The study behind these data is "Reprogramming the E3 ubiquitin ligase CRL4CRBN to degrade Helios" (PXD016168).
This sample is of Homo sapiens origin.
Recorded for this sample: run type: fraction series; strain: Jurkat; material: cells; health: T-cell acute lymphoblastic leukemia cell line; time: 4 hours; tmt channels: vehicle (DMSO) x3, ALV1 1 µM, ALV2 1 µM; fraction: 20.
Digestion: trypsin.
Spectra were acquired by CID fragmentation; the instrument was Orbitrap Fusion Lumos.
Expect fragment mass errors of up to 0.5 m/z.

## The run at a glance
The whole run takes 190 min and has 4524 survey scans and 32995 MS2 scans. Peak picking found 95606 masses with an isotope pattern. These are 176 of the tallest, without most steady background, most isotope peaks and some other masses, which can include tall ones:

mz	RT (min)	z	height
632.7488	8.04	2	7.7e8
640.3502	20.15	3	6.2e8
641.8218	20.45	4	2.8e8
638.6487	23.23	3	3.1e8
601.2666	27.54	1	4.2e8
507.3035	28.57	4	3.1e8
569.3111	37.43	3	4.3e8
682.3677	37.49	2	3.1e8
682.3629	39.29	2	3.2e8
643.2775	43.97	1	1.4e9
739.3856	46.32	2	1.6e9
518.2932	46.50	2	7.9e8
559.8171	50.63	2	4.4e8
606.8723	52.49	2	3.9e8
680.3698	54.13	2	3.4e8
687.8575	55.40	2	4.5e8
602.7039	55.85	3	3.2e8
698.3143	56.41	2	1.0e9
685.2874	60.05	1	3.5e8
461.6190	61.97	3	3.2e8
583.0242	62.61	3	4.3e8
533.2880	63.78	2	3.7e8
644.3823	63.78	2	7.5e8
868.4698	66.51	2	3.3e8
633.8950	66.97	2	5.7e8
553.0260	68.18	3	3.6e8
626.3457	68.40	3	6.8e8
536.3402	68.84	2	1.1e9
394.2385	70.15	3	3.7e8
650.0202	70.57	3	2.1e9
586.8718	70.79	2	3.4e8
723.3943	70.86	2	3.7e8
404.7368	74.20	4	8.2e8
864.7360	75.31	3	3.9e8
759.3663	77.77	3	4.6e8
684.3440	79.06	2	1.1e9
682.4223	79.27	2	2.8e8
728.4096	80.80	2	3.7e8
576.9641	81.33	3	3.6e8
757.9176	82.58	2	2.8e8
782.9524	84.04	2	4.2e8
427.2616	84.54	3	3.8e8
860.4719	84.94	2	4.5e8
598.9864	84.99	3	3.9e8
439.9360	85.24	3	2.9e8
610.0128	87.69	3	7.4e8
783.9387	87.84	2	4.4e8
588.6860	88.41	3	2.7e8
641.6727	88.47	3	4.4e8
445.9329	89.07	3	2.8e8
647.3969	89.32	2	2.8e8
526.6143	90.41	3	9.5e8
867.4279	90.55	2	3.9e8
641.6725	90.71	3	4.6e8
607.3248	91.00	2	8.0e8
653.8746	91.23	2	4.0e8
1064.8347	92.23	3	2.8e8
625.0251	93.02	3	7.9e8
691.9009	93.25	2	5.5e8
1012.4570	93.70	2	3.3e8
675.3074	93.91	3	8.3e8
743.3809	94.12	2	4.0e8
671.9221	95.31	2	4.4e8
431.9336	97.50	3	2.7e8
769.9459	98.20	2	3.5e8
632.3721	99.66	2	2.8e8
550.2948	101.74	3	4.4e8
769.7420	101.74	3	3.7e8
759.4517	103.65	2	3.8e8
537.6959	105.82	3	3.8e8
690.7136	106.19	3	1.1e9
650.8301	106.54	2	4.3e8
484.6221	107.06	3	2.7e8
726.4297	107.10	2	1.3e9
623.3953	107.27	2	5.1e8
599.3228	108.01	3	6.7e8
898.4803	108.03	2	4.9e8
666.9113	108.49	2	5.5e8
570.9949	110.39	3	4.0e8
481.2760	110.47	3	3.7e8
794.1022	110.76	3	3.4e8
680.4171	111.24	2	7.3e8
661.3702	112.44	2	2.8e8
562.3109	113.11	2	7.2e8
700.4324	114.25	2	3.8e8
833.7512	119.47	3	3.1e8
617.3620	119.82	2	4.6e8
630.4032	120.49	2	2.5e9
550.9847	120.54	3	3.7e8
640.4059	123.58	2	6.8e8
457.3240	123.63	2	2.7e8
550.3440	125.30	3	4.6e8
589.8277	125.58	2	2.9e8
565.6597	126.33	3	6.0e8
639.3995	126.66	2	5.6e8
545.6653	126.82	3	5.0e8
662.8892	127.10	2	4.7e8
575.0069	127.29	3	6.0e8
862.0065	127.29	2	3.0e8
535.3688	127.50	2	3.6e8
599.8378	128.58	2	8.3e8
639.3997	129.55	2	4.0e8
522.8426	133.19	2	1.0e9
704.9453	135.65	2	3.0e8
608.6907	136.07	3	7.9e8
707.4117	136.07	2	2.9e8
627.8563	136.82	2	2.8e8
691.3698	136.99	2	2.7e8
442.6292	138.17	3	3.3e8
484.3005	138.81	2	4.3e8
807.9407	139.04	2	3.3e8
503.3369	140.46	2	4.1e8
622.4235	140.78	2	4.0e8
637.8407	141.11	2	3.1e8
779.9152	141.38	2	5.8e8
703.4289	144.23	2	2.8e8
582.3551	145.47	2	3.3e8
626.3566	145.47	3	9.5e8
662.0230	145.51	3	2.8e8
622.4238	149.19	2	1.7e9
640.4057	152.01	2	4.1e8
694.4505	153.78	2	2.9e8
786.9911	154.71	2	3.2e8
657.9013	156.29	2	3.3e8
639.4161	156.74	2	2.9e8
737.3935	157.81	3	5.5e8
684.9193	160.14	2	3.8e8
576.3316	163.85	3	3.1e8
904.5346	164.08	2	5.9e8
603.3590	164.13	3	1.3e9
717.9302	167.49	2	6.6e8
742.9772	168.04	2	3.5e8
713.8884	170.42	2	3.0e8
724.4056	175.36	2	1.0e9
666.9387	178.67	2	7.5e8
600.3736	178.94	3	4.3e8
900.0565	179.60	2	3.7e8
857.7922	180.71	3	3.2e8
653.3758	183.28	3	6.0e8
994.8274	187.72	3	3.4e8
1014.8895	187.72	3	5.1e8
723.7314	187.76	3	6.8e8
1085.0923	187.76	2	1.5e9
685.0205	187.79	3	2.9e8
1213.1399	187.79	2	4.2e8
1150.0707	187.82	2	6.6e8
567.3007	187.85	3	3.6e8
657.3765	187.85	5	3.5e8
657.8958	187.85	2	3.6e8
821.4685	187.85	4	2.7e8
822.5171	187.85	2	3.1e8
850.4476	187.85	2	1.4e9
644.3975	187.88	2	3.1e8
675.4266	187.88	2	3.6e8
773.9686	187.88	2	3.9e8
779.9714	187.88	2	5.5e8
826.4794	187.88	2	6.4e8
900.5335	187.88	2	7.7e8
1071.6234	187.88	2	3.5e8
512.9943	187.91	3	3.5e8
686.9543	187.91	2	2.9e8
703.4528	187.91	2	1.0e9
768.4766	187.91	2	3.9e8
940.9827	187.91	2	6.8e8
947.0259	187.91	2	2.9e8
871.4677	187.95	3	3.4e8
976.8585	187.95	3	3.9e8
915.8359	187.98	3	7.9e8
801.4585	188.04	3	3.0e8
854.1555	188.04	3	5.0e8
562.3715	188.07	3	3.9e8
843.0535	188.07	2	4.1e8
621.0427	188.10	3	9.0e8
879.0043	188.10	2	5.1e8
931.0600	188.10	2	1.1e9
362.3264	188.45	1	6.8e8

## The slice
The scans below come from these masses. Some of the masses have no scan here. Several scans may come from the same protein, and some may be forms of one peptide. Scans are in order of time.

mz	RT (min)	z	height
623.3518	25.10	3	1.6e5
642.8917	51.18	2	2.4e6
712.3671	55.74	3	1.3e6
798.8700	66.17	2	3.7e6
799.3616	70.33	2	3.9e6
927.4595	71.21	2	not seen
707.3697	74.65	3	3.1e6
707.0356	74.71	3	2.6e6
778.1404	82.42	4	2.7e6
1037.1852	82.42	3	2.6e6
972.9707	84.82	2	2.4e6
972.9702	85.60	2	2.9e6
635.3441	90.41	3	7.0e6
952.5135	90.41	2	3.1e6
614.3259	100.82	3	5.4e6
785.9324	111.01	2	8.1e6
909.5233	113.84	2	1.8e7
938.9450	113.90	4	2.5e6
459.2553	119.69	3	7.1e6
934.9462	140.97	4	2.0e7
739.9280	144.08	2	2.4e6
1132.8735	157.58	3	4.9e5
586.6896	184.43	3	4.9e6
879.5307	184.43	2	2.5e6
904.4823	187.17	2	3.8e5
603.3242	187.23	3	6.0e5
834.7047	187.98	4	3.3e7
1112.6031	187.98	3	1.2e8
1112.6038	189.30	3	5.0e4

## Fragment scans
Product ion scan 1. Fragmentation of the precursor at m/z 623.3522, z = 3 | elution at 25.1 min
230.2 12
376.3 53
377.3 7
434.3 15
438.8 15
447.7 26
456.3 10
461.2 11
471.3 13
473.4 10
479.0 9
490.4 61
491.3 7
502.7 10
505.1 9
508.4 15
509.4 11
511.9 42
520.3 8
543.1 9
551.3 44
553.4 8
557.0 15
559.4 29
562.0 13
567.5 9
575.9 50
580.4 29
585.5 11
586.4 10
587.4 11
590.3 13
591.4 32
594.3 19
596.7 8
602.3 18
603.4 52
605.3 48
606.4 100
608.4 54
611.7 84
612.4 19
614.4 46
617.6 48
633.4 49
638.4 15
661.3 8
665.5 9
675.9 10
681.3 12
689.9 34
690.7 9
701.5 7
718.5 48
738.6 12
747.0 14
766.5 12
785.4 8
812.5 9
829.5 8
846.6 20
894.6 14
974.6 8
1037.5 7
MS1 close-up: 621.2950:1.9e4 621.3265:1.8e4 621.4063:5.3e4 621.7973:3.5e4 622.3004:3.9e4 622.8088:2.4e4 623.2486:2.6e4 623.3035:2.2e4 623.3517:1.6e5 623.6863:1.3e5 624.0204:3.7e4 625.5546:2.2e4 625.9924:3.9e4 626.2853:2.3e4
Ranked matches: {"[TMT6plex]-LQHGTQQQDLNK[TMT6plex]": "very strong"}
Peaks accounted for: 490.4 = y2, 608.4 = b3, 376.3 = y1, 603.4 = y3, 575.9 = b8^2+, 633.4 = b9^2+, 718.5 = y4, 617.6 = precursor-H2O^3+, 511.9 = b7^2+, 689.9 = b10^2+, 591.4 = b3-NH3, 580.4 = a3, 447.7 = b6^2+, 846.6 = y5, 602.3 = y8^2+, 438.8 = b6-H2O^2+, 747.0 = b11^2+, 894.6 = b6, 471.3 = b2, 590.3 = b3-H2O, 766.5 = b5, 585.5 = y3-H2O, 473.4 = y2-NH3, 665.5 = b4, 479.0 = y6-H2O^2+, 974.6 = y6, 829.5 = y5-NH3, 491.3 = y2 iso1, 377.3 = y1 iso1, 701.5 = y4-NH3

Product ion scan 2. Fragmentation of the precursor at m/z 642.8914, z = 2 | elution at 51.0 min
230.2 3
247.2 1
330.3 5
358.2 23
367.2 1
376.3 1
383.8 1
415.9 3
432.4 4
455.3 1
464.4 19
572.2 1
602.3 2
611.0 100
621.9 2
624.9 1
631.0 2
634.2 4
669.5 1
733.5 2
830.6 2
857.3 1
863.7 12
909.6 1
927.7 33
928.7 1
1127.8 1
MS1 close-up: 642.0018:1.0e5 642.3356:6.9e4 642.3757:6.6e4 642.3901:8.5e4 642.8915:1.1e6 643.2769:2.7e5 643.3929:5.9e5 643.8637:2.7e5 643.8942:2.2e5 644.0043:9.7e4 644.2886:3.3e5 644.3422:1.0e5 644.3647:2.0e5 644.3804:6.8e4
Ranked matches: {"[TMT6plex]-QPPPLM[Oxidation]K[TMT6plex]": "moderate", "[TMT6plex]-QPPSRNK[TMT6plex]": "very weak"}
The fragments do not clearly separate these candidates.
Fragments explained for the first candidate: 927.7 = y6, 358.2 = b1, 464.4 = y6^2+, 330.3 = a1, 415.9 = y5^2+, 830.6 = y5, 928.7 = y6 iso1, 455.3 = b2, 376.3 = y1

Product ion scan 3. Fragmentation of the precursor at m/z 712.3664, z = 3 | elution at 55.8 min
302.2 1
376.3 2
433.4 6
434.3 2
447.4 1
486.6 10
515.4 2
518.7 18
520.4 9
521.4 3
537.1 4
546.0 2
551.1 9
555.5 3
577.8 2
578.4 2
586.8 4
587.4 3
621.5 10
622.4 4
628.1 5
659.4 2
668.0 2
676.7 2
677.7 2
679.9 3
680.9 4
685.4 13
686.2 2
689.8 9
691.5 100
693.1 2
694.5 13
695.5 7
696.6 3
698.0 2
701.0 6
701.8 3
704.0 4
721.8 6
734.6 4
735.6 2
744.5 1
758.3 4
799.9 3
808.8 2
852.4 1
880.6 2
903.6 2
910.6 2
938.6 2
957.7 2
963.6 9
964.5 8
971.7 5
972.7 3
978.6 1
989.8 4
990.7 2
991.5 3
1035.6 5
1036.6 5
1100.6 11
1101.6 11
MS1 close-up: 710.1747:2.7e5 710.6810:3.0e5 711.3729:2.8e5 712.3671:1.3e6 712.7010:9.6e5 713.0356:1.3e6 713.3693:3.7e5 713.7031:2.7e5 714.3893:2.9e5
Ranked matches: {"[TMT6plex]-TFSEPGDHPGM[Oxidation]LTSGK[TMT6plex]": "very strong"}
Peaks accounted for: 518.7 = y8^2+ or y13-H2O^3+, 694.5 = b4, 1100.6 = b8, 621.5 = y4, 963.6 = b7, 520.4 = y3, 551.1 = b8^2+, 695.5 = b4 iso1, 433.4 = y2, 1035.6 = y8, 628.1 = b10^2+, 734.6 = y5, 622.4 = y4 iso1, 521.4 = y3 iso1, 434.3 = y2 iso1, 880.6 = b15^2+, 735.6 = y5 iso1

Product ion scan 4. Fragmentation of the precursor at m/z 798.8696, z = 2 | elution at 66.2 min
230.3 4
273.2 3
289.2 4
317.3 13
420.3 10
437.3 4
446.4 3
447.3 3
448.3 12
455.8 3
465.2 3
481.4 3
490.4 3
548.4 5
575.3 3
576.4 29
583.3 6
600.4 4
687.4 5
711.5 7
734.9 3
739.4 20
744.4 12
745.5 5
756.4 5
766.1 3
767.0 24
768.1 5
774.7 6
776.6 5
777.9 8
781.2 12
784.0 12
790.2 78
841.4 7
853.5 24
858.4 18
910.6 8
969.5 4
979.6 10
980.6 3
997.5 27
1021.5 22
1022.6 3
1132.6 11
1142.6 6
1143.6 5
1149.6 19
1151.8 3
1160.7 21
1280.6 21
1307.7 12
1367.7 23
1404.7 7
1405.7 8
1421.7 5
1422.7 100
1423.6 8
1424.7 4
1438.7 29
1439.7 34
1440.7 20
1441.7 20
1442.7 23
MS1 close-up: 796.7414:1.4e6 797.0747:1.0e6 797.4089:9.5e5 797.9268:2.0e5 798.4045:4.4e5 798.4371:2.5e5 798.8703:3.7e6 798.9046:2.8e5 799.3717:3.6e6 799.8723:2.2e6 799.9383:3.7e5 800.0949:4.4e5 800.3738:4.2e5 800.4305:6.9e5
Ranked matches: {"[TMT6plex]-SMQYNGSYFDR": "very strong"}
Peaks accounted for: 1422.7 = b10, 790.2 = precursor-H2O^2+, 576.4 = b3, 997.5 = b7, 853.5 = b5, 1021.5 = y8, 1280.6 = y10, 1160.7 = b8, 739.4 = b4, 1149.6 = y9, 858.4 = y7, 317.3 = b1, 1307.7 = b9, 744.4 = y6, 448.3 = b2, 1132.6 = y9-NH3 or a8, 979.6 = b7-H2O, 420.3 = a2 or y3-NH3, 910.6 = b6, 1423.6 = b10 iso1, 1405.7 = b10-NH3, 711.5 = a4, 841.4 = y7-NH3, 1404.7 = b10-H2O, 1142.6 = b8-H2O, 583.3 = y4-NH3, 745.5 = y6 iso1, 548.4 = a3, 687.4 = y5, 600.4 = y4, 289.2 = a1, 969.5 = a7, 437.3 = y3, 1022.6 = y8 iso1, 273.2 = y2-NH3, 575.3 = y9^2+

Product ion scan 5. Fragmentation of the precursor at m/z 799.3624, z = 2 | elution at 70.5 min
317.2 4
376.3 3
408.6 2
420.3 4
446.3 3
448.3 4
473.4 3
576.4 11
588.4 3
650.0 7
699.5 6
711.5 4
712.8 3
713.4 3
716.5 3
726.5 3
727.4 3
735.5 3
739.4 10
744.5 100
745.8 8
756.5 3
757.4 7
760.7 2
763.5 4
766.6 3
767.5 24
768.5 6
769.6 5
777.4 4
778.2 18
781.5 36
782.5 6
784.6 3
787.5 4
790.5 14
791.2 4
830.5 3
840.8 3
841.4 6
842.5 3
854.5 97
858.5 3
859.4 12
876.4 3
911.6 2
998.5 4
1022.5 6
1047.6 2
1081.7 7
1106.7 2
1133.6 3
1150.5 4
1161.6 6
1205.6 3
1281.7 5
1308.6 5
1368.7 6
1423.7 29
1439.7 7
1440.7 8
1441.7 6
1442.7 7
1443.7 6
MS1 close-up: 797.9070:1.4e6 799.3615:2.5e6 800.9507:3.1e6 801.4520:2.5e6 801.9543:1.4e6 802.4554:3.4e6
Compared with scan 4, the neutral mass is about 0.99 Da heavier. Recurring here: scan 4's b1, b2, b3, b4 and y6.
Ranked matches: {"[TMT6plex]-SMQYN[Deamidated]GSYFDR": "very strong"}
Peaks accounted for: 744.5 = y6, 854.5 = b5, 1423.7 = b10, 790.5 = precursor-H2O^2+, 859.4 = y7, 576.4 = b3, 739.4 = b4, 1022.5 = y8, 841.4 = y7-H2O, 1161.6 = b8, 1281.7 = y10, 1308.6 = b9, 711.5 = a4, 1150.5 = y9, 998.5 = b7, 448.3 = b2, 317.2 = b1, 726.5 = y6-H2O, 911.6 = b6

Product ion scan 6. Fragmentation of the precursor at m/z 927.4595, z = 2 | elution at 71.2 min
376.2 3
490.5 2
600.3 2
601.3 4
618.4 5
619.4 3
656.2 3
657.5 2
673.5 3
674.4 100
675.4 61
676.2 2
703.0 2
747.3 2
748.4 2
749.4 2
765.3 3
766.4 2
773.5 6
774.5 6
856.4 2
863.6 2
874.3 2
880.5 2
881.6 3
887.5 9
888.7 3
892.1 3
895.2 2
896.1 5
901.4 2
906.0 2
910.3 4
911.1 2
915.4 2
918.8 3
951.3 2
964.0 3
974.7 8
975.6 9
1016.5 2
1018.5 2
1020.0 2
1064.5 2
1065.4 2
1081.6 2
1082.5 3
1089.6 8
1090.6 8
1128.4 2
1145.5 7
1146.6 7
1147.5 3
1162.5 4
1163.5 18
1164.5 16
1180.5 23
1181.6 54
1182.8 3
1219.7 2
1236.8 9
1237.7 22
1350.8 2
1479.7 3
Ranked matches: {"SSDTNIFDSNVPSNK[TMT6plex]": "very strong"}
Peaks accounted for: 674.4 = y4, 1180.5 = b11, 1163.5 = b11-NH3, 1164.5 = b11-NH3 iso1, 1236.8 = y9, 887.5 = y6, 1089.6 = y8, 773.5 = y5, 618.4 = b6, 601.3 = b6-NH3, 1162.5 = b11-H2O, 888.7 = y6 iso1, 376.2 = y1, 765.3 = b7, 880.5 = b8, 600.3 = b6-H2O, 748.4 = b7-NH3

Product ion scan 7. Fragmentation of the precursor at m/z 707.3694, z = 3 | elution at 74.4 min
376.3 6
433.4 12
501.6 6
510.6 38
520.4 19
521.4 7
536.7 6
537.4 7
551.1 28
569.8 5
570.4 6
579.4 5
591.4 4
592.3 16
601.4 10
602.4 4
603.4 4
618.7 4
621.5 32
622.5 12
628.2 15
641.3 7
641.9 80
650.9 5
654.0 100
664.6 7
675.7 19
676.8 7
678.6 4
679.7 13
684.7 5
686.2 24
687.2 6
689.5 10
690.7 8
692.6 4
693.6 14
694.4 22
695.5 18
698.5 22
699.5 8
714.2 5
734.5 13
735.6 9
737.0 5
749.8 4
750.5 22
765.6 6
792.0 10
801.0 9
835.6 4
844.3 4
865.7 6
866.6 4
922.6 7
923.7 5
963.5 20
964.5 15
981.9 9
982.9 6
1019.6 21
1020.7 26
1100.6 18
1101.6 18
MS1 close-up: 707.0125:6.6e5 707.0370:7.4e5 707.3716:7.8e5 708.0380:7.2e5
Ranked matches: {"[TMT6plex]-TFSEPGDHPGMLTSGK[TMT6plex] as its M+1 isotope": "very strong"}
Peaks accounted for: 510.6 = y8^2+, 621.5 = y4, 551.1 = b8^2+, 694.4 = b4, 1019.6 = y8, 963.5 = b7, 520.4 = y3, 1100.6 = b8, 964.5 = b7 iso1, 693.6 = b11^2+, 734.5 = y5, 622.5 = y4 iso1, 433.4 = y2, 922.6 = y7, 521.4 = y3 iso1, 537.4 = a3, 376.3 = y1, 865.7 = y6, 923.7 = y7 iso1, 603.4 = y4-H2O

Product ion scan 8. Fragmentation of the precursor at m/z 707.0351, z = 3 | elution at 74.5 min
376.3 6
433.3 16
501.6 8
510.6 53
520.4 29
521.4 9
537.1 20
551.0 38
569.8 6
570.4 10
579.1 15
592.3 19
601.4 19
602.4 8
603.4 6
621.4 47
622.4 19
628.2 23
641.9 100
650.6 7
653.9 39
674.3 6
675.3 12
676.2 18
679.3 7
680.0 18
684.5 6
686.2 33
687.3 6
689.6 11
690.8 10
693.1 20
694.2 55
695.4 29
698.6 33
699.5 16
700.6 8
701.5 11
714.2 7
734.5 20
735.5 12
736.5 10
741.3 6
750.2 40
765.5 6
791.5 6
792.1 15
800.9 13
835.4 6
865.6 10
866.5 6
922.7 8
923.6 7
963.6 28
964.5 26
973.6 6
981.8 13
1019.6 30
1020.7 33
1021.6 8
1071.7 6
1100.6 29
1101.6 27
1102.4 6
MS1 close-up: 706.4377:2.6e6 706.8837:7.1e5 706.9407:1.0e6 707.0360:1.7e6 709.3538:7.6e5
Against scan 3, the neutral mass is about 15.99 Da lighter. Recurring here: scan 3's b7, b8, b8^2+, y2, y3, y4 and y5. Shifted by that mass: that scan's y8 to 1019.6.
Ranked matches: {"[TMT6plex]-TFSEPGDHPGMLTSGK[TMT6plex]": "very strong"}
Peaks accounted for: 510.6 = y8^2+, 621.4 = y4, 750.2 = b12^2+, 551.0 = b8^2+, 1019.6 = y8, 520.4 = y3, 1100.6 = b8, 963.6 = b7, 628.2 = b10^2+ or y10-NH3^2+, 734.5 = y5, 622.4 = y4 iso1, 433.3 = y2, 579.1 = y9^2+, 735.5 = y5 iso1, 865.6 = y6, 521.4 = y3 iso1, 922.7 = y7, 376.3 = y1, 791.5 = b5, 684.5 = b11-H2O^2+, 866.5 = y6 iso1

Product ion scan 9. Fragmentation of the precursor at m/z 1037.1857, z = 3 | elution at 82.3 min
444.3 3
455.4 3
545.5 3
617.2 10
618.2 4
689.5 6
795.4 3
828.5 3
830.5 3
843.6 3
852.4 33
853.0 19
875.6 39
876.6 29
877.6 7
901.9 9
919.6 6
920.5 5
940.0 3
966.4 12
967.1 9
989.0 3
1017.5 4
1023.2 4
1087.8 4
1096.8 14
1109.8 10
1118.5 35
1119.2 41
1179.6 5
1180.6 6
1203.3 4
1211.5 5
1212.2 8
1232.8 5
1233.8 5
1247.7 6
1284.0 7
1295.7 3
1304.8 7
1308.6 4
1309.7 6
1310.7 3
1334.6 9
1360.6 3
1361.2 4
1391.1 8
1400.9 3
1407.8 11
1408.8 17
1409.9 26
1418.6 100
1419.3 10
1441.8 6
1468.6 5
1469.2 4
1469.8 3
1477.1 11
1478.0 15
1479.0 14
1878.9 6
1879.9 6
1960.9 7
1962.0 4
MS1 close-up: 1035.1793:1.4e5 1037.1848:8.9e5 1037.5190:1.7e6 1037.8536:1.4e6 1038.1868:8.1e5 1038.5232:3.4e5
Ranked matches: {"[TMT6plex]-TITSQDK[TMT6plex]PSGNDVEMETEANLDTR": "very strong"}
Peaks accounted for: 875.6 = b6, 1118.5 = y18^2+, 852.4 = b12^2+, 1408.8 = b22-H2O^2+, 966.4 = b14^2+, 1407.8 = y12, 617.2 = b7^2+, 1109.8 = y18-NH3^2+, 901.9 = b13^2+, 689.5 = y6, 919.6 = y8, 1232.8 = b7, 1233.8 = b7 iso1, 1179.6 = y10, 1308.6 = y11, 444.3 = b2, 545.5 = b3

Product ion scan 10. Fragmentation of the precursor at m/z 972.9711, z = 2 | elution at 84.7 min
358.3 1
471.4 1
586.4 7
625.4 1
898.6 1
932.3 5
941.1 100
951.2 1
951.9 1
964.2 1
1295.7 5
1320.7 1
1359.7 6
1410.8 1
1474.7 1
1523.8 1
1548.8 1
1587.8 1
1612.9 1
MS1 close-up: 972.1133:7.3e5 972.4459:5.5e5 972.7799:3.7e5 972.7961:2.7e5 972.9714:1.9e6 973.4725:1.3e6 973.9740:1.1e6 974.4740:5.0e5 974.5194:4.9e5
Ranked matches: {"[TMT6plex]-QLDM[Oxidation]QSSWVYETGR": "strong"}
Peaks accounted for: 586.4 = b3, 1359.7 = y11, 1320.7 = b9, 625.4 = y5, 1612.9 = b11, 358.3 = b1, 471.4 = b2

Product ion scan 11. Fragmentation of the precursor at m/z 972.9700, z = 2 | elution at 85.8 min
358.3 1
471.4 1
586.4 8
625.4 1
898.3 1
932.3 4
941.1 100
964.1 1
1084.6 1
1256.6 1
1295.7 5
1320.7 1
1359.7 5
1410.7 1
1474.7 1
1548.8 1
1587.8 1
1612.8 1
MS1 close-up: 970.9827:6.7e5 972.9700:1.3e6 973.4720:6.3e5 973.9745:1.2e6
Same precursor as scan 10. The peaks in common include scan 10's b1, b2, b3, b9, b11, y5 and y11.
Ranked matches: {"[TMT6plex]-QLDM[Oxidation]QSSWVYETGR": "strong"}
Peaks accounted for: 586.4 = b3, 1359.7 = y11, 1612.8 = b11, 1320.7 = b9, 358.3 = b1, 625.4 = y5, 1474.7 = y12, 1587.8 = y13, 471.4 = b2

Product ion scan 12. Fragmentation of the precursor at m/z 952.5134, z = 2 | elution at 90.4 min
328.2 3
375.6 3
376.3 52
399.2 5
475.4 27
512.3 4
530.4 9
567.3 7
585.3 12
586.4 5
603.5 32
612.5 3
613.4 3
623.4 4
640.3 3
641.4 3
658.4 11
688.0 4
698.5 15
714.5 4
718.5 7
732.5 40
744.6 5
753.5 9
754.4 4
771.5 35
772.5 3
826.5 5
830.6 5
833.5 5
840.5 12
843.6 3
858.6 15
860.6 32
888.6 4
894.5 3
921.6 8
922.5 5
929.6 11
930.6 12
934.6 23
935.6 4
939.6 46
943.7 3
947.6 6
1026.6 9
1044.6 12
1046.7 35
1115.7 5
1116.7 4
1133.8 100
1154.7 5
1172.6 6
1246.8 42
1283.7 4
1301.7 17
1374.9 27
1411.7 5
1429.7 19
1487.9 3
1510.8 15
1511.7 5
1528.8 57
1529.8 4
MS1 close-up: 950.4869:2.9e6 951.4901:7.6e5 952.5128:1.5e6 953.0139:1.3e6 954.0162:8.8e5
Ranked matches: {"DETALQLSVSQEQVK[TMT6plex]": "very strong"}
Peaks accounted for: 1133.8 = y8, 1528.8 = b14, 376.3 = y1, 939.6 = b9-H2O, 1246.8 = y9, 732.5 = y4, 1046.7 = y7, 771.5 = b7, 860.6 = y5, 603.5 = y3, 475.4 = y2, 1374.9 = y10, 1429.7 = b13, 1301.7 = b12, 1510.8 = b14-H2O, 858.6 = b8, 1044.6 = b10, 840.5 = b8-H2O, 930.6 = y6-NH3, 929.6 = y6-H2O or a9, 658.4 = b6, 753.5 = b7-H2O, 530.4 = b5, 1026.6 = b10-H2O, 1172.6 = b11, 947.6 = y6, 399.2 = b4-H2O, 744.6 = y11^2+, 1411.7 = b13-H2O, 1115.7 = y8-H2O, 1154.7 = b11-H2O, 1529.8 = b14 iso1, 1283.7 = b12-H2O, 714.5 = y4-H2O, 688.0 = y10^2+, 512.3 = b5-H2O, 640.3 = b6-H2O, 1487.9 = y11, 843.6 = y5-NH3, 943.7 = precursor-H2O^2+, 328.2 = b3-H2O, 772.5 = b7 iso1

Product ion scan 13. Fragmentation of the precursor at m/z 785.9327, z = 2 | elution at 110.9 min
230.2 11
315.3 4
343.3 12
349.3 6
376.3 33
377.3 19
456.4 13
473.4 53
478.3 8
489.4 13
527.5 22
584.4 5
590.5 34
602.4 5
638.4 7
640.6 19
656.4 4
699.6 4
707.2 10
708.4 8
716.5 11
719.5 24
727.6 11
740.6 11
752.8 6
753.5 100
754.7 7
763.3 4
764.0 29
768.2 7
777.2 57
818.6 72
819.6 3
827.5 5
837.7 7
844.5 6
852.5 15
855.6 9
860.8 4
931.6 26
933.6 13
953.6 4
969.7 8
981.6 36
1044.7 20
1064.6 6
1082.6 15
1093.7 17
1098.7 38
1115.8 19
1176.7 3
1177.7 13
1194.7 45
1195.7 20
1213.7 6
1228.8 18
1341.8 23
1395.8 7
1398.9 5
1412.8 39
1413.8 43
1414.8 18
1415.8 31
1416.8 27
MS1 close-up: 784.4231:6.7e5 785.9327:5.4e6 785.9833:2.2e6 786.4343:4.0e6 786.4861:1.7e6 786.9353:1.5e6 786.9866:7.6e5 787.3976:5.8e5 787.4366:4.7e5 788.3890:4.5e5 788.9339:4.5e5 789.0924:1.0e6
Ranked matches: {"[TMT6plex]-FTC[Carbamidomethyl]DVETLK[TMT6plex]": "very strong"}
Peaks accounted for: 753.5 = b4, 818.6 = y5, 777.2 = precursor-H2O^2+, 1194.7 = y8, 981.6 = b6, 590.5 = y3, 376.3 = y1, 719.5 = y4, 1195.7 = b8, 1093.7 = y7, 1082.6 = b7, 852.5 = b5, 489.4 = y2, 933.6 = y6, 1177.7 = b8-H2O or y8-NH3, 478.3 = b2, 638.4 = b3, 1064.6 = b7-H2O, 349.3 = a1, 953.6 = a6, 819.6 = y5 iso1, 1176.7 = y8-H2O

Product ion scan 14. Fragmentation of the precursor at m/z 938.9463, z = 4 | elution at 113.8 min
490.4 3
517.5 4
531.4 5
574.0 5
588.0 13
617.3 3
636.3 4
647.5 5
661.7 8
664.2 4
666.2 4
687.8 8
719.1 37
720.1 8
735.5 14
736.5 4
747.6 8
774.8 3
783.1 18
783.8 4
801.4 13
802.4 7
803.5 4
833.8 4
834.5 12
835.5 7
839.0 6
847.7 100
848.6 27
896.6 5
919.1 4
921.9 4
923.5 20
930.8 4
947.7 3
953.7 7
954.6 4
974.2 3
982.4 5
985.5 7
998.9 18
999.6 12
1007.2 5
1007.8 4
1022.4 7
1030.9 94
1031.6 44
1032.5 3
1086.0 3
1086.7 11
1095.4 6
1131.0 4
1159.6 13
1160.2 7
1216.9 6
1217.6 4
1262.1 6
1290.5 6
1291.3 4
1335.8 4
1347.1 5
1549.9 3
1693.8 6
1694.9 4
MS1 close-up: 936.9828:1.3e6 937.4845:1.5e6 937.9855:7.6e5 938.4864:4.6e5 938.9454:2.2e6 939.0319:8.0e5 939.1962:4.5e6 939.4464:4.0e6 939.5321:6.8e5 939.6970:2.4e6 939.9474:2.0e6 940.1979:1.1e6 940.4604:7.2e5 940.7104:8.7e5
Ranked matches: {"[TMT6plex]-C[Carbamidomethyl]C[Carbamidomethyl]NHPYLFDGAEPGPPYTTDM[Oxidation]HLVTNSGK[TMT6plex]": "very strong"}
Peaks accounted for: 847.7 = b12^2+, 1030.9 = y17^2+ or y26^3+, 719.1 = b9^2+, 783.1 = b11^2+, 735.5 = y5, 801.4 = b4, 588.0 = b7^2+, 834.5 = y6, 747.6 = b10^2+, 687.8 = y17^3+, 661.7 = b8^2+, 802.4 = b4 iso1, 835.5 = y6 iso1, 953.7 = y15^2+, 1290.5 = y22^2+, 1693.8 = b12, 1095.4 = y18^2+, 1216.9 = y21^2+, 531.4 = b6^2+, 736.5 = y5 iso1, 664.2 = b3, 947.7 = y7

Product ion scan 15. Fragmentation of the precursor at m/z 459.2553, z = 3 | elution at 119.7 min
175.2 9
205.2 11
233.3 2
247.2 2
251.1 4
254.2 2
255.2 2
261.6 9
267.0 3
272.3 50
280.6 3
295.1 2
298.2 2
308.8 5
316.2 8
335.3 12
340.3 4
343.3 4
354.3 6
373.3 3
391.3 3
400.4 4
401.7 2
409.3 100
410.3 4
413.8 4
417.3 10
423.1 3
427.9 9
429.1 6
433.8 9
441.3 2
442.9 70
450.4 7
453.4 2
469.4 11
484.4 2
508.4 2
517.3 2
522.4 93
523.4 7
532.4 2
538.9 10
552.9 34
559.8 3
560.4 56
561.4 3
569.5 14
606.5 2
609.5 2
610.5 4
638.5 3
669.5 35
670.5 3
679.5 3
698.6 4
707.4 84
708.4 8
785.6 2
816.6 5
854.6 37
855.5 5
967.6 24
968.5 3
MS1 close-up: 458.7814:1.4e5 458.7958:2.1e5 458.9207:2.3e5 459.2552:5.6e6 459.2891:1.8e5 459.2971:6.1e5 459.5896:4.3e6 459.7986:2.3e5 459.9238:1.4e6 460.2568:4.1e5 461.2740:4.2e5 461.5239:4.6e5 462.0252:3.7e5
Ranked matches: {"[TMT6plex]-IGC[Carbamidomethyl]FFLHPR": "very strong"}
Peaks accounted for: 409.3 = y3, 522.4 = y4, 707.4 = b4, 560.4 = b3, 272.3 = y2, 854.6 = b5, 669.5 = y5, 552.9 = b7^2+, 967.6 = b6, 335.3 = y5^2+, 205.2 = y3^2+, 261.6 = y4^2+, 175.2 = y1, 427.9 = b5^2+, 708.4 = b4 iso1, 523.4 = y4 iso1, 354.3 = b4^2+, 855.5 = b5 iso1, 816.6 = y6, 343.3 = b1, 400.4 = b2, 410.3 = y3 iso1, 670.5 = y5 iso1, 968.5 = b6 iso1, 391.3 = y3-H2O, 561.4 = b3 iso1, 532.4 = a3, 254.2 = y2-H2O

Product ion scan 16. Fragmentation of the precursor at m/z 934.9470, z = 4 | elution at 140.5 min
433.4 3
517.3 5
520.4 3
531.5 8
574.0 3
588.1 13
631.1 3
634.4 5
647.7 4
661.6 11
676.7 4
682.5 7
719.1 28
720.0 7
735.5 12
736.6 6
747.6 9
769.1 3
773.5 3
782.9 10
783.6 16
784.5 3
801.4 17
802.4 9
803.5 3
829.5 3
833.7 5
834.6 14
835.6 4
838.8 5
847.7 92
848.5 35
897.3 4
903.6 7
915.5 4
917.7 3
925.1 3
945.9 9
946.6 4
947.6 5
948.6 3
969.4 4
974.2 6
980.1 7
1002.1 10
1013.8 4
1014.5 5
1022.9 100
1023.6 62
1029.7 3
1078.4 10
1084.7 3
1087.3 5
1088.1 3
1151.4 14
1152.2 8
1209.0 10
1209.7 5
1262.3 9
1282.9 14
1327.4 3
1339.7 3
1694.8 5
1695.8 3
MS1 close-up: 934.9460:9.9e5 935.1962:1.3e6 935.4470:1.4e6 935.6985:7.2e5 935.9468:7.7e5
Compared with scan 14, the neutral mass is about 16.00 Da lighter. Shared peaks include scan 14's b8^2+, b9^2+, b10^2+, b11^2+, b12^2+, y5, y6 and y7. Shifted by that mass, divided by the ion's charge: scan 14's y15^2+ to 945.9, y18^2+ to 1087.3, y21^2+ to 1209.0.
Ranked matches: {"[TMT6plex]-C[Carbamidomethyl]C[Carbamidomethyl]NHPYLFDGAEPGPPYTTDMHLVTNSGK[TMT6plex]": "very strong"}
Peaks accounted for: 1022.9 = y17^2+, 847.7 = b12^2+, 719.1 = b9^2+, 801.4 = b4, 834.6 = y6, 1151.4 = y20^2+, 588.1 = b7^2+, 735.5 = y5, 661.6 = b8^2+, 1209.0 = y21^2+, 782.9 = b11^2+, 1078.4 = y18-H2O^2+, 945.9 = y15^2+, 747.6 = b10^2+, 802.4 = b4 iso1, 531.5 = b6^2+, 974.2 = y16^2+, 736.6 = y5 iso1, 1087.3 = y18^2+, 947.6 = y7, 634.4 = y4, 835.6 = y6 iso1, 897.3 = y14^2+, 915.5 = b14-H2O^2+, 520.4 = y3, 433.4 = y2, 773.5 = a4, 1327.4 = b21^2+, 948.6 = y7 iso1, 1084.7 = y8

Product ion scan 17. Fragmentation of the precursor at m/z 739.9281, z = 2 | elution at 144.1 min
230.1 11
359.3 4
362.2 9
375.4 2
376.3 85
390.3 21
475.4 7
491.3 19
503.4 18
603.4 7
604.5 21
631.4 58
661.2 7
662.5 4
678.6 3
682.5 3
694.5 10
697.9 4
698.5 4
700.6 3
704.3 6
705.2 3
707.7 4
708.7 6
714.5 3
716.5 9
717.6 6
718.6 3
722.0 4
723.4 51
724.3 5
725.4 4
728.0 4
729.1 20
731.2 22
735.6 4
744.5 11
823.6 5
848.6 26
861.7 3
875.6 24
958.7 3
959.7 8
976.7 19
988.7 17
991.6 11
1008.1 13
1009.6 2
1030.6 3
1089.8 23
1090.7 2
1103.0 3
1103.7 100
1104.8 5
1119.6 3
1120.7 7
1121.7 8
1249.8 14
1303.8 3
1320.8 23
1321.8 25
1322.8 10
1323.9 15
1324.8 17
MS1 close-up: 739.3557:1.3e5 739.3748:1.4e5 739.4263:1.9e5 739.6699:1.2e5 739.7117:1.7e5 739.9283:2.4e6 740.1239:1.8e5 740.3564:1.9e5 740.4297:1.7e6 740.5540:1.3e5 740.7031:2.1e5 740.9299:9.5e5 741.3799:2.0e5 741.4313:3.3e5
Ranked matches: {"[TMT6plex]-C[Carbamidomethyl]LQIMLDK[TMT6plex]": "very strong"}
Peaks accounted for: 1103.7 = b7, 376.3 = y1, 631.4 = b3, 848.6 = y5, 875.6 = b5, 1089.8 = y7, 731.2 = precursor-H2O^2+, 390.3 = b1, 604.5 = y3, 976.7 = y6, 491.3 = y2, 503.4 = b2, 988.7 = b6, 744.5 = b4, 362.2 = a1, 716.5 = a4, 959.7 = y6-NH3, 603.4 = a3, 475.4 = a2, 1104.8 = b7 iso1, 735.6 = y4, 958.7 = y6-H2O, 1090.7 = y7 iso1

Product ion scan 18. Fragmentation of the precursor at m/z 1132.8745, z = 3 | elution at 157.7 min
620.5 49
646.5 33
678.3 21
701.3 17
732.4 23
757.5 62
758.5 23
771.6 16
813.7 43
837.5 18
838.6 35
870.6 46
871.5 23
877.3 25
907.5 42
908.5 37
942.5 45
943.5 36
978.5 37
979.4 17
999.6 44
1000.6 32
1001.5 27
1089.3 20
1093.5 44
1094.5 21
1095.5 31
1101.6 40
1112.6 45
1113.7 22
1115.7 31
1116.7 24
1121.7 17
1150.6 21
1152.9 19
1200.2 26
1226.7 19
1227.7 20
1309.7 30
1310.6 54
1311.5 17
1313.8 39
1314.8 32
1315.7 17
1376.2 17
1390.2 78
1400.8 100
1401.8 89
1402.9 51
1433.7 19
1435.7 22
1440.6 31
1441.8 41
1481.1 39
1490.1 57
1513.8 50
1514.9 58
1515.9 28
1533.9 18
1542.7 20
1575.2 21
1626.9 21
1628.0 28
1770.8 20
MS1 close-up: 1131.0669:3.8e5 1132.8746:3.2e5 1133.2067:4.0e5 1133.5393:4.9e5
Ranked matches: {"[TMT6plex]-C[Carbamidomethyl]C[Carbamidomethyl]GAGTAADTDMTTQLISSNLELHSLSTGR": "very strong"}
Peaks accounted for: 1400.8 = y13, 1401.8 = y13 iso1, 757.5 = y7, 1514.9 = y14 iso1, 1513.8 = y14, 620.5 = y6, 870.6 = y8, 1112.6 = y10, 942.5 = b16^2+, 1093.5 = b9, 999.6 = y9, 907.5 = b7, 1313.8 = y12, 978.5 = b8, 1000.6 = y9 iso1, 1314.8 = y12 iso1, 1440.6 = b12, 1309.7 = b11, 758.5 = y7 iso1, 871.5 = y8 iso1, 1113.7 = y10 iso1, 1094.5 = b9 iso1, 1626.9 = y15, 678.3 = b4, 1770.8 = b15, 1226.7 = y11, 1152.9 = y21^2+, 979.4 = b8 iso1, 771.6 = b13^2+

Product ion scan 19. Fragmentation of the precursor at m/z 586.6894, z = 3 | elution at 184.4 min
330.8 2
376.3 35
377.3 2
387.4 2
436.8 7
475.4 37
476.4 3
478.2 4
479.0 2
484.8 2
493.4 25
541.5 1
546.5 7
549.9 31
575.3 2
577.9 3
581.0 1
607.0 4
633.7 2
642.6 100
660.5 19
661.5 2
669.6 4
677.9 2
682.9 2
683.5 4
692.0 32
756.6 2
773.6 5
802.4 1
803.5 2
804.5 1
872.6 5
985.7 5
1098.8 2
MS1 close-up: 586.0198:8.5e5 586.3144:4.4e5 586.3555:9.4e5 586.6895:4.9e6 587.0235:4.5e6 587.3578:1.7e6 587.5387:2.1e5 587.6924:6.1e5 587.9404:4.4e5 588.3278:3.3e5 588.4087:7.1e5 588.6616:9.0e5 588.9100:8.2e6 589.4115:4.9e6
Ranked matches: {"[TMT6plex]-TGELNQLLNAVK[TMT6plex]": "very strong"}
Peaks accounted for: 642.6 = b10^2+, 475.4 = y2, 376.3 = y1, 692.0 = b11^2+, 549.9 = b8^2+, 493.4 = b7^2+, 660.5 = y4, 546.5 = y3, 436.8 = b6^2+, 872.6 = b6, 985.7 = b7, 773.6 = y5, 607.0 = b9^2+, 476.4 = y2 iso1, 1098.8 = b8, 756.6 = y5-NH3, 377.3 = y1 iso1, 633.7 = b10-H2O^2+, 661.5 = y4 iso1

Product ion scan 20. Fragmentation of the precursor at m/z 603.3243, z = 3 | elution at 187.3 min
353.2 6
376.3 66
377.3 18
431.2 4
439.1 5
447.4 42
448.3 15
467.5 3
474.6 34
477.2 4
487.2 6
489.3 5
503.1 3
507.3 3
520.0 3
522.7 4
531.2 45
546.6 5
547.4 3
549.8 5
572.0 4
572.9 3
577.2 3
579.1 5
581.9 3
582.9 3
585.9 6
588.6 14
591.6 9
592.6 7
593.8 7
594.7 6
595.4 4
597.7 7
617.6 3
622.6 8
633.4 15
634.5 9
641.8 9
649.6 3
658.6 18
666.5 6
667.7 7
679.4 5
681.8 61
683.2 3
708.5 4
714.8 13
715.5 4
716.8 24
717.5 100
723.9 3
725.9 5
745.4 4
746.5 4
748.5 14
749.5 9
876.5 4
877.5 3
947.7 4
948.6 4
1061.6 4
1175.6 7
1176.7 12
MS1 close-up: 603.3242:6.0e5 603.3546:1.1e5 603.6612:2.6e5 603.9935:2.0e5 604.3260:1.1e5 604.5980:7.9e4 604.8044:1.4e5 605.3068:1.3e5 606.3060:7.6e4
Ranked matches: {"[TMT6plex]-ASNGWMALDWAK[TMT6plex]": "very strong"}
Peaks accounted for: 376.3 = y1, 681.8 = b10^2+, 531.2 = b8^2+, 447.4 = y2, 474.6 = b7^2+, 716.8 = b11^2+, 377.3 = y1 iso1, 633.4 = y3, 448.3 = y2 iso1, 588.6 = b9^2+, 748.5 = y4, 1175.6 = b9, 745.4 = b5, 876.5 = b6

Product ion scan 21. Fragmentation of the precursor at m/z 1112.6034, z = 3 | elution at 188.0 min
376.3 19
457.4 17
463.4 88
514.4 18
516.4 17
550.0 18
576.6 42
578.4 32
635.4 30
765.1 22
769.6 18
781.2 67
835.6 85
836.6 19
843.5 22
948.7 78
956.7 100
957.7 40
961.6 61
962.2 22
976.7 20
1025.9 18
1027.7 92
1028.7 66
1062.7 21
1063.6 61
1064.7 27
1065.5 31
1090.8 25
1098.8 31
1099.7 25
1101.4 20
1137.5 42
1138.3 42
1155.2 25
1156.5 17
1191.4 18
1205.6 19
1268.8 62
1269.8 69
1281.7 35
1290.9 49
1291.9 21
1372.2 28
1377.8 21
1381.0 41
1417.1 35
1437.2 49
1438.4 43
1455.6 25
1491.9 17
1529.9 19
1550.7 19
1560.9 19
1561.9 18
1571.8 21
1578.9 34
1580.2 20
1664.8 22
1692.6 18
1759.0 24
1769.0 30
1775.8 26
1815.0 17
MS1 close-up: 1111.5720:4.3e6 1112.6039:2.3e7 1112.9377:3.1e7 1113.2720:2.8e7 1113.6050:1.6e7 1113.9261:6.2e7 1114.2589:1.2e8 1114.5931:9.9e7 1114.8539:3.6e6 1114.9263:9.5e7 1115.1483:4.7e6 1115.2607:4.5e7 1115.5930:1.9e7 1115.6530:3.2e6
Ranked matches: {"[TMT6plex]-NLVSEAIAAGIFNDLGSGSNIDLC[Carbamidomethyl]VISK[TMT6plex]": "very strong"}
Peaks accounted for: 956.7 = b7, 1027.7 = b8, 463.4 = y2, 835.6 = y5, 948.7 = y6, 1028.7 = b8 iso1, 1268.8 = b11, 1063.6 = y7, 1290.9 = y9, 1437.2 = b26^2+, 1137.5 = b21^2+, 576.6 = y3, 1381.0 = b25^2+, 957.7 = b7 iso1, 1578.9 = y13, 1098.8 = b9, 1064.7 = y7 iso1, 1155.2 = y20^2+, 1099.7 = b9 iso1, 843.5 = b6, 1291.9 = y9 iso1, 1377.8 = y10, 836.6 = y5 iso1, 1529.9 = b13, 1560.9 = y13-H2O, 376.3 = y1, 550.0 = b9^2+, 514.4 = b8^2+, 1815.0 = b16, 457.4 = b2

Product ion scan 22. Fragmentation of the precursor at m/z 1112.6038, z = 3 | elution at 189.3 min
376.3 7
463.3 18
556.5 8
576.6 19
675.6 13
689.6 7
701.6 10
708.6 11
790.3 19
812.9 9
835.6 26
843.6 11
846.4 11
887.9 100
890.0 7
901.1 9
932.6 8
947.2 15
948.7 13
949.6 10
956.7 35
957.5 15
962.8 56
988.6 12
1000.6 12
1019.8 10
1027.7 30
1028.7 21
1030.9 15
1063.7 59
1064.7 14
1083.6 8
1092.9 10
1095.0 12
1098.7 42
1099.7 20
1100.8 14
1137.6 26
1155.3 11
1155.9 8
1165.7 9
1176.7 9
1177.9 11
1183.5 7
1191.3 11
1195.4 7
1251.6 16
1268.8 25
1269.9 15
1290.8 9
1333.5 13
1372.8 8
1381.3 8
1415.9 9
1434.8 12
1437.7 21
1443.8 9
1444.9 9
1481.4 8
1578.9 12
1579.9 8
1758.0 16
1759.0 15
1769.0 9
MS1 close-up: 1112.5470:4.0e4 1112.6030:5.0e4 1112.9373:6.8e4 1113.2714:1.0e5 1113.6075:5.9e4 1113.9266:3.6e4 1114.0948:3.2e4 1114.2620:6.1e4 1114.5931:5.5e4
Same precursor as scan 21. Recurring here: that scan's y2, y3, y5, y6, y7, y9, y13 and y20^2+.
Ranked matches: {"[TMT6plex]-NLVSEAIAAGIFNDLGSGSNIDLC[Carbamidomethyl]VISK[TMT6plex]": "very strong"}
Peaks accounted for: 1063.7 = y7, 1098.7 = b9, 956.7 = b7, 1027.7 = b8, 835.6 = y5, 1268.8 = b11, 1437.7 = b26^2+, 1028.7 = b8 iso1, 1099.7 = b9 iso1, 576.6 = y3, 790.3 = y13^2+, 463.3 = y2, 1758.0 = b15, 1759.0 = b15 iso1, 1269.9 = b11 iso1, 957.5 = b7 iso1, 1064.7 = y7 iso1, 948.7 = y6, 675.6 = y4, 1434.8 = y11, 1578.9 = y13, 708.6 = b12^2+, 1155.3 = y20^2+, 846.4 = y14^2+, 843.6 = b6, 949.6 = y6 iso1, 1176.7 = y8, 1415.9 = b12, 1290.8 = y9, 556.5 = b3, 1579.9 = y13 iso1, 376.3 = y1, 689.6 = y10^2+

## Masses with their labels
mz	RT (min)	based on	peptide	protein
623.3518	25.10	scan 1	[TMT6plex]-LQHGTQQQDLNK[TMT6plex]	TERF1
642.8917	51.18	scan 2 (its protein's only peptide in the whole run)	[TMT6plex]-QPPPLM[Oxidation]K[TMT6plex] (uncertain)	TP53I11, if the peptide is right (rests on one peptide)
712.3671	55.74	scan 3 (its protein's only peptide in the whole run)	[TMT6plex]-TFSEPGDHPGM[Oxidation]LTSGK[TMT6plex]	UCK1 (rests on one peptide)
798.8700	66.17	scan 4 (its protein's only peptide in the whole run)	[TMT6plex]-SMQYNGSYFDR	DFFB (rests on one peptide)
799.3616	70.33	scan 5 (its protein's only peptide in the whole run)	[TMT6plex]-SMQYN[Deamidated]GSYFDR	DFFB (rests on one peptide)
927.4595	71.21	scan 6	SSDTNIFDSNVPSNK[TMT6plex]	ZC3H14
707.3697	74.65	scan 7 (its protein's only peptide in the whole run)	[TMT6plex]-TFSEPGDHPGMLTSGK[TMT6plex] as its M+1 isotope	UCK1 (rests on one peptide)
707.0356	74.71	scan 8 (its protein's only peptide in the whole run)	[TMT6plex]-TFSEPGDHPGMLTSGK[TMT6plex]	UCK1 (rests on one peptide)
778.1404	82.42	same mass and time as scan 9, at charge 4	[TMT6plex]-TITSQDK[TMT6plex]PSGNDVEMETEANLDTR	TERF1
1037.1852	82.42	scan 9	[TMT6plex]-TITSQDK[TMT6plex]PSGNDVEMETEANLDTR	TERF1
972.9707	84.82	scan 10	[TMT6plex]-QLDM[Oxidation]QSSWVYETGR	ZC3H14
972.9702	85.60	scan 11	[TMT6plex]-QLDM[Oxidation]QSSWVYETGR	ZC3H14
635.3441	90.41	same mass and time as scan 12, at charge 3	DETALQLSVSQEQVK[TMT6plex]	TRIP11
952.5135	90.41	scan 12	DETALQLSVSQEQVK[TMT6plex]	TRIP11
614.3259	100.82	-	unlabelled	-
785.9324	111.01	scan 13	[TMT6plex]-FTC[Carbamidomethyl]DVETLK[TMT6plex]	SPATS2
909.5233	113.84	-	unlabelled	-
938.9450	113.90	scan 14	[TMT6plex]-C[Carbamidomethyl]C[Carbamidomethyl]NHPYLFDGAEPGPPYTTDM[Oxidation]HLVTNSGK[TMT6plex]	SMARCA5
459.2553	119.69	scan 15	[TMT6plex]-IGC[Carbamidomethyl]FFLHPR	ZNF451
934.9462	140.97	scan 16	[TMT6plex]-C[Carbamidomethyl]C[Carbamidomethyl]NHPYLFDGAEPGPPYTTDMHLVTNSGK[TMT6plex]	SMARCA5
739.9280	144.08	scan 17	[TMT6plex]-C[Carbamidomethyl]LQIMLDK[TMT6plex]	ZNF451
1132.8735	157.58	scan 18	[TMT6plex]-C[Carbamidomethyl]C[Carbamidomethyl]GAGTAADTDMTTQLISSNLELHSLSTGR	PSMB7
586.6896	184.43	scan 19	[TMT6plex]-TGELNQLLNAVK[TMT6plex]	TRIP11
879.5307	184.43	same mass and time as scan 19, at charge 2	[TMT6plex]-TGELNQLLNAVK[TMT6plex]	TRIP11
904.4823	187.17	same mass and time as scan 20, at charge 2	[TMT6plex]-ASNGWMALDWAK[TMT6plex]	YTHDC2
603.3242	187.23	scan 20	[TMT6plex]-ASNGWMALDWAK[TMT6plex]	YTHDC2
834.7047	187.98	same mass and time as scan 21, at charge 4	[TMT6plex]-NLVSEAIAAGIFNDLGSGSNIDLC[Carbamidomethyl]VISK[TMT6plex]	PSMB7
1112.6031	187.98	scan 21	[TMT6plex]-NLVSEAIAAGIFNDLGSGSNIDLC[Carbamidomethyl]VISK[TMT6plex]	PSMB7
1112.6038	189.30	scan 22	[TMT6plex]-NLVSEAIAAGIFNDLGSGSNIDLC[Carbamidomethyl]VISK[TMT6plex]	PSMB7

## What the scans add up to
- Scans 1 and 9: 2 peptides of Telomeric repeat-binding factor 1 (TERF1, P54274). These scans cover residues 271-294 and 326-337 of its 439 residues.
- Scans 6, 10 and 11: 2 peptides of Zinc finger CCCH domain-containing protein 14 (ZC3H14, Q6PJT7). These scans cover residues 85-99 and 246-259 of its 736 residues.
- Scans 12 and 19: 2 peptides of Thyroid receptor-interacting protein 11 (TRIP11, Q15643). These scans cover residues 1522-1533 and 1653-1667 of its 1979 residues.
- Scans 15 and 17: 2 peptides of E3 SUMO-protein ligase ZNF451 (ZNF451, Q9Y4E5). These scans cover residues 741-748 and 938-946 of its 1061 residues.
- Scans 18, 21 and 22: 2 peptides of Proteasome subunit beta type-7 (PSMB7, Q99436). These scans cover residues 86-115 and 196-223 of its 277 residues.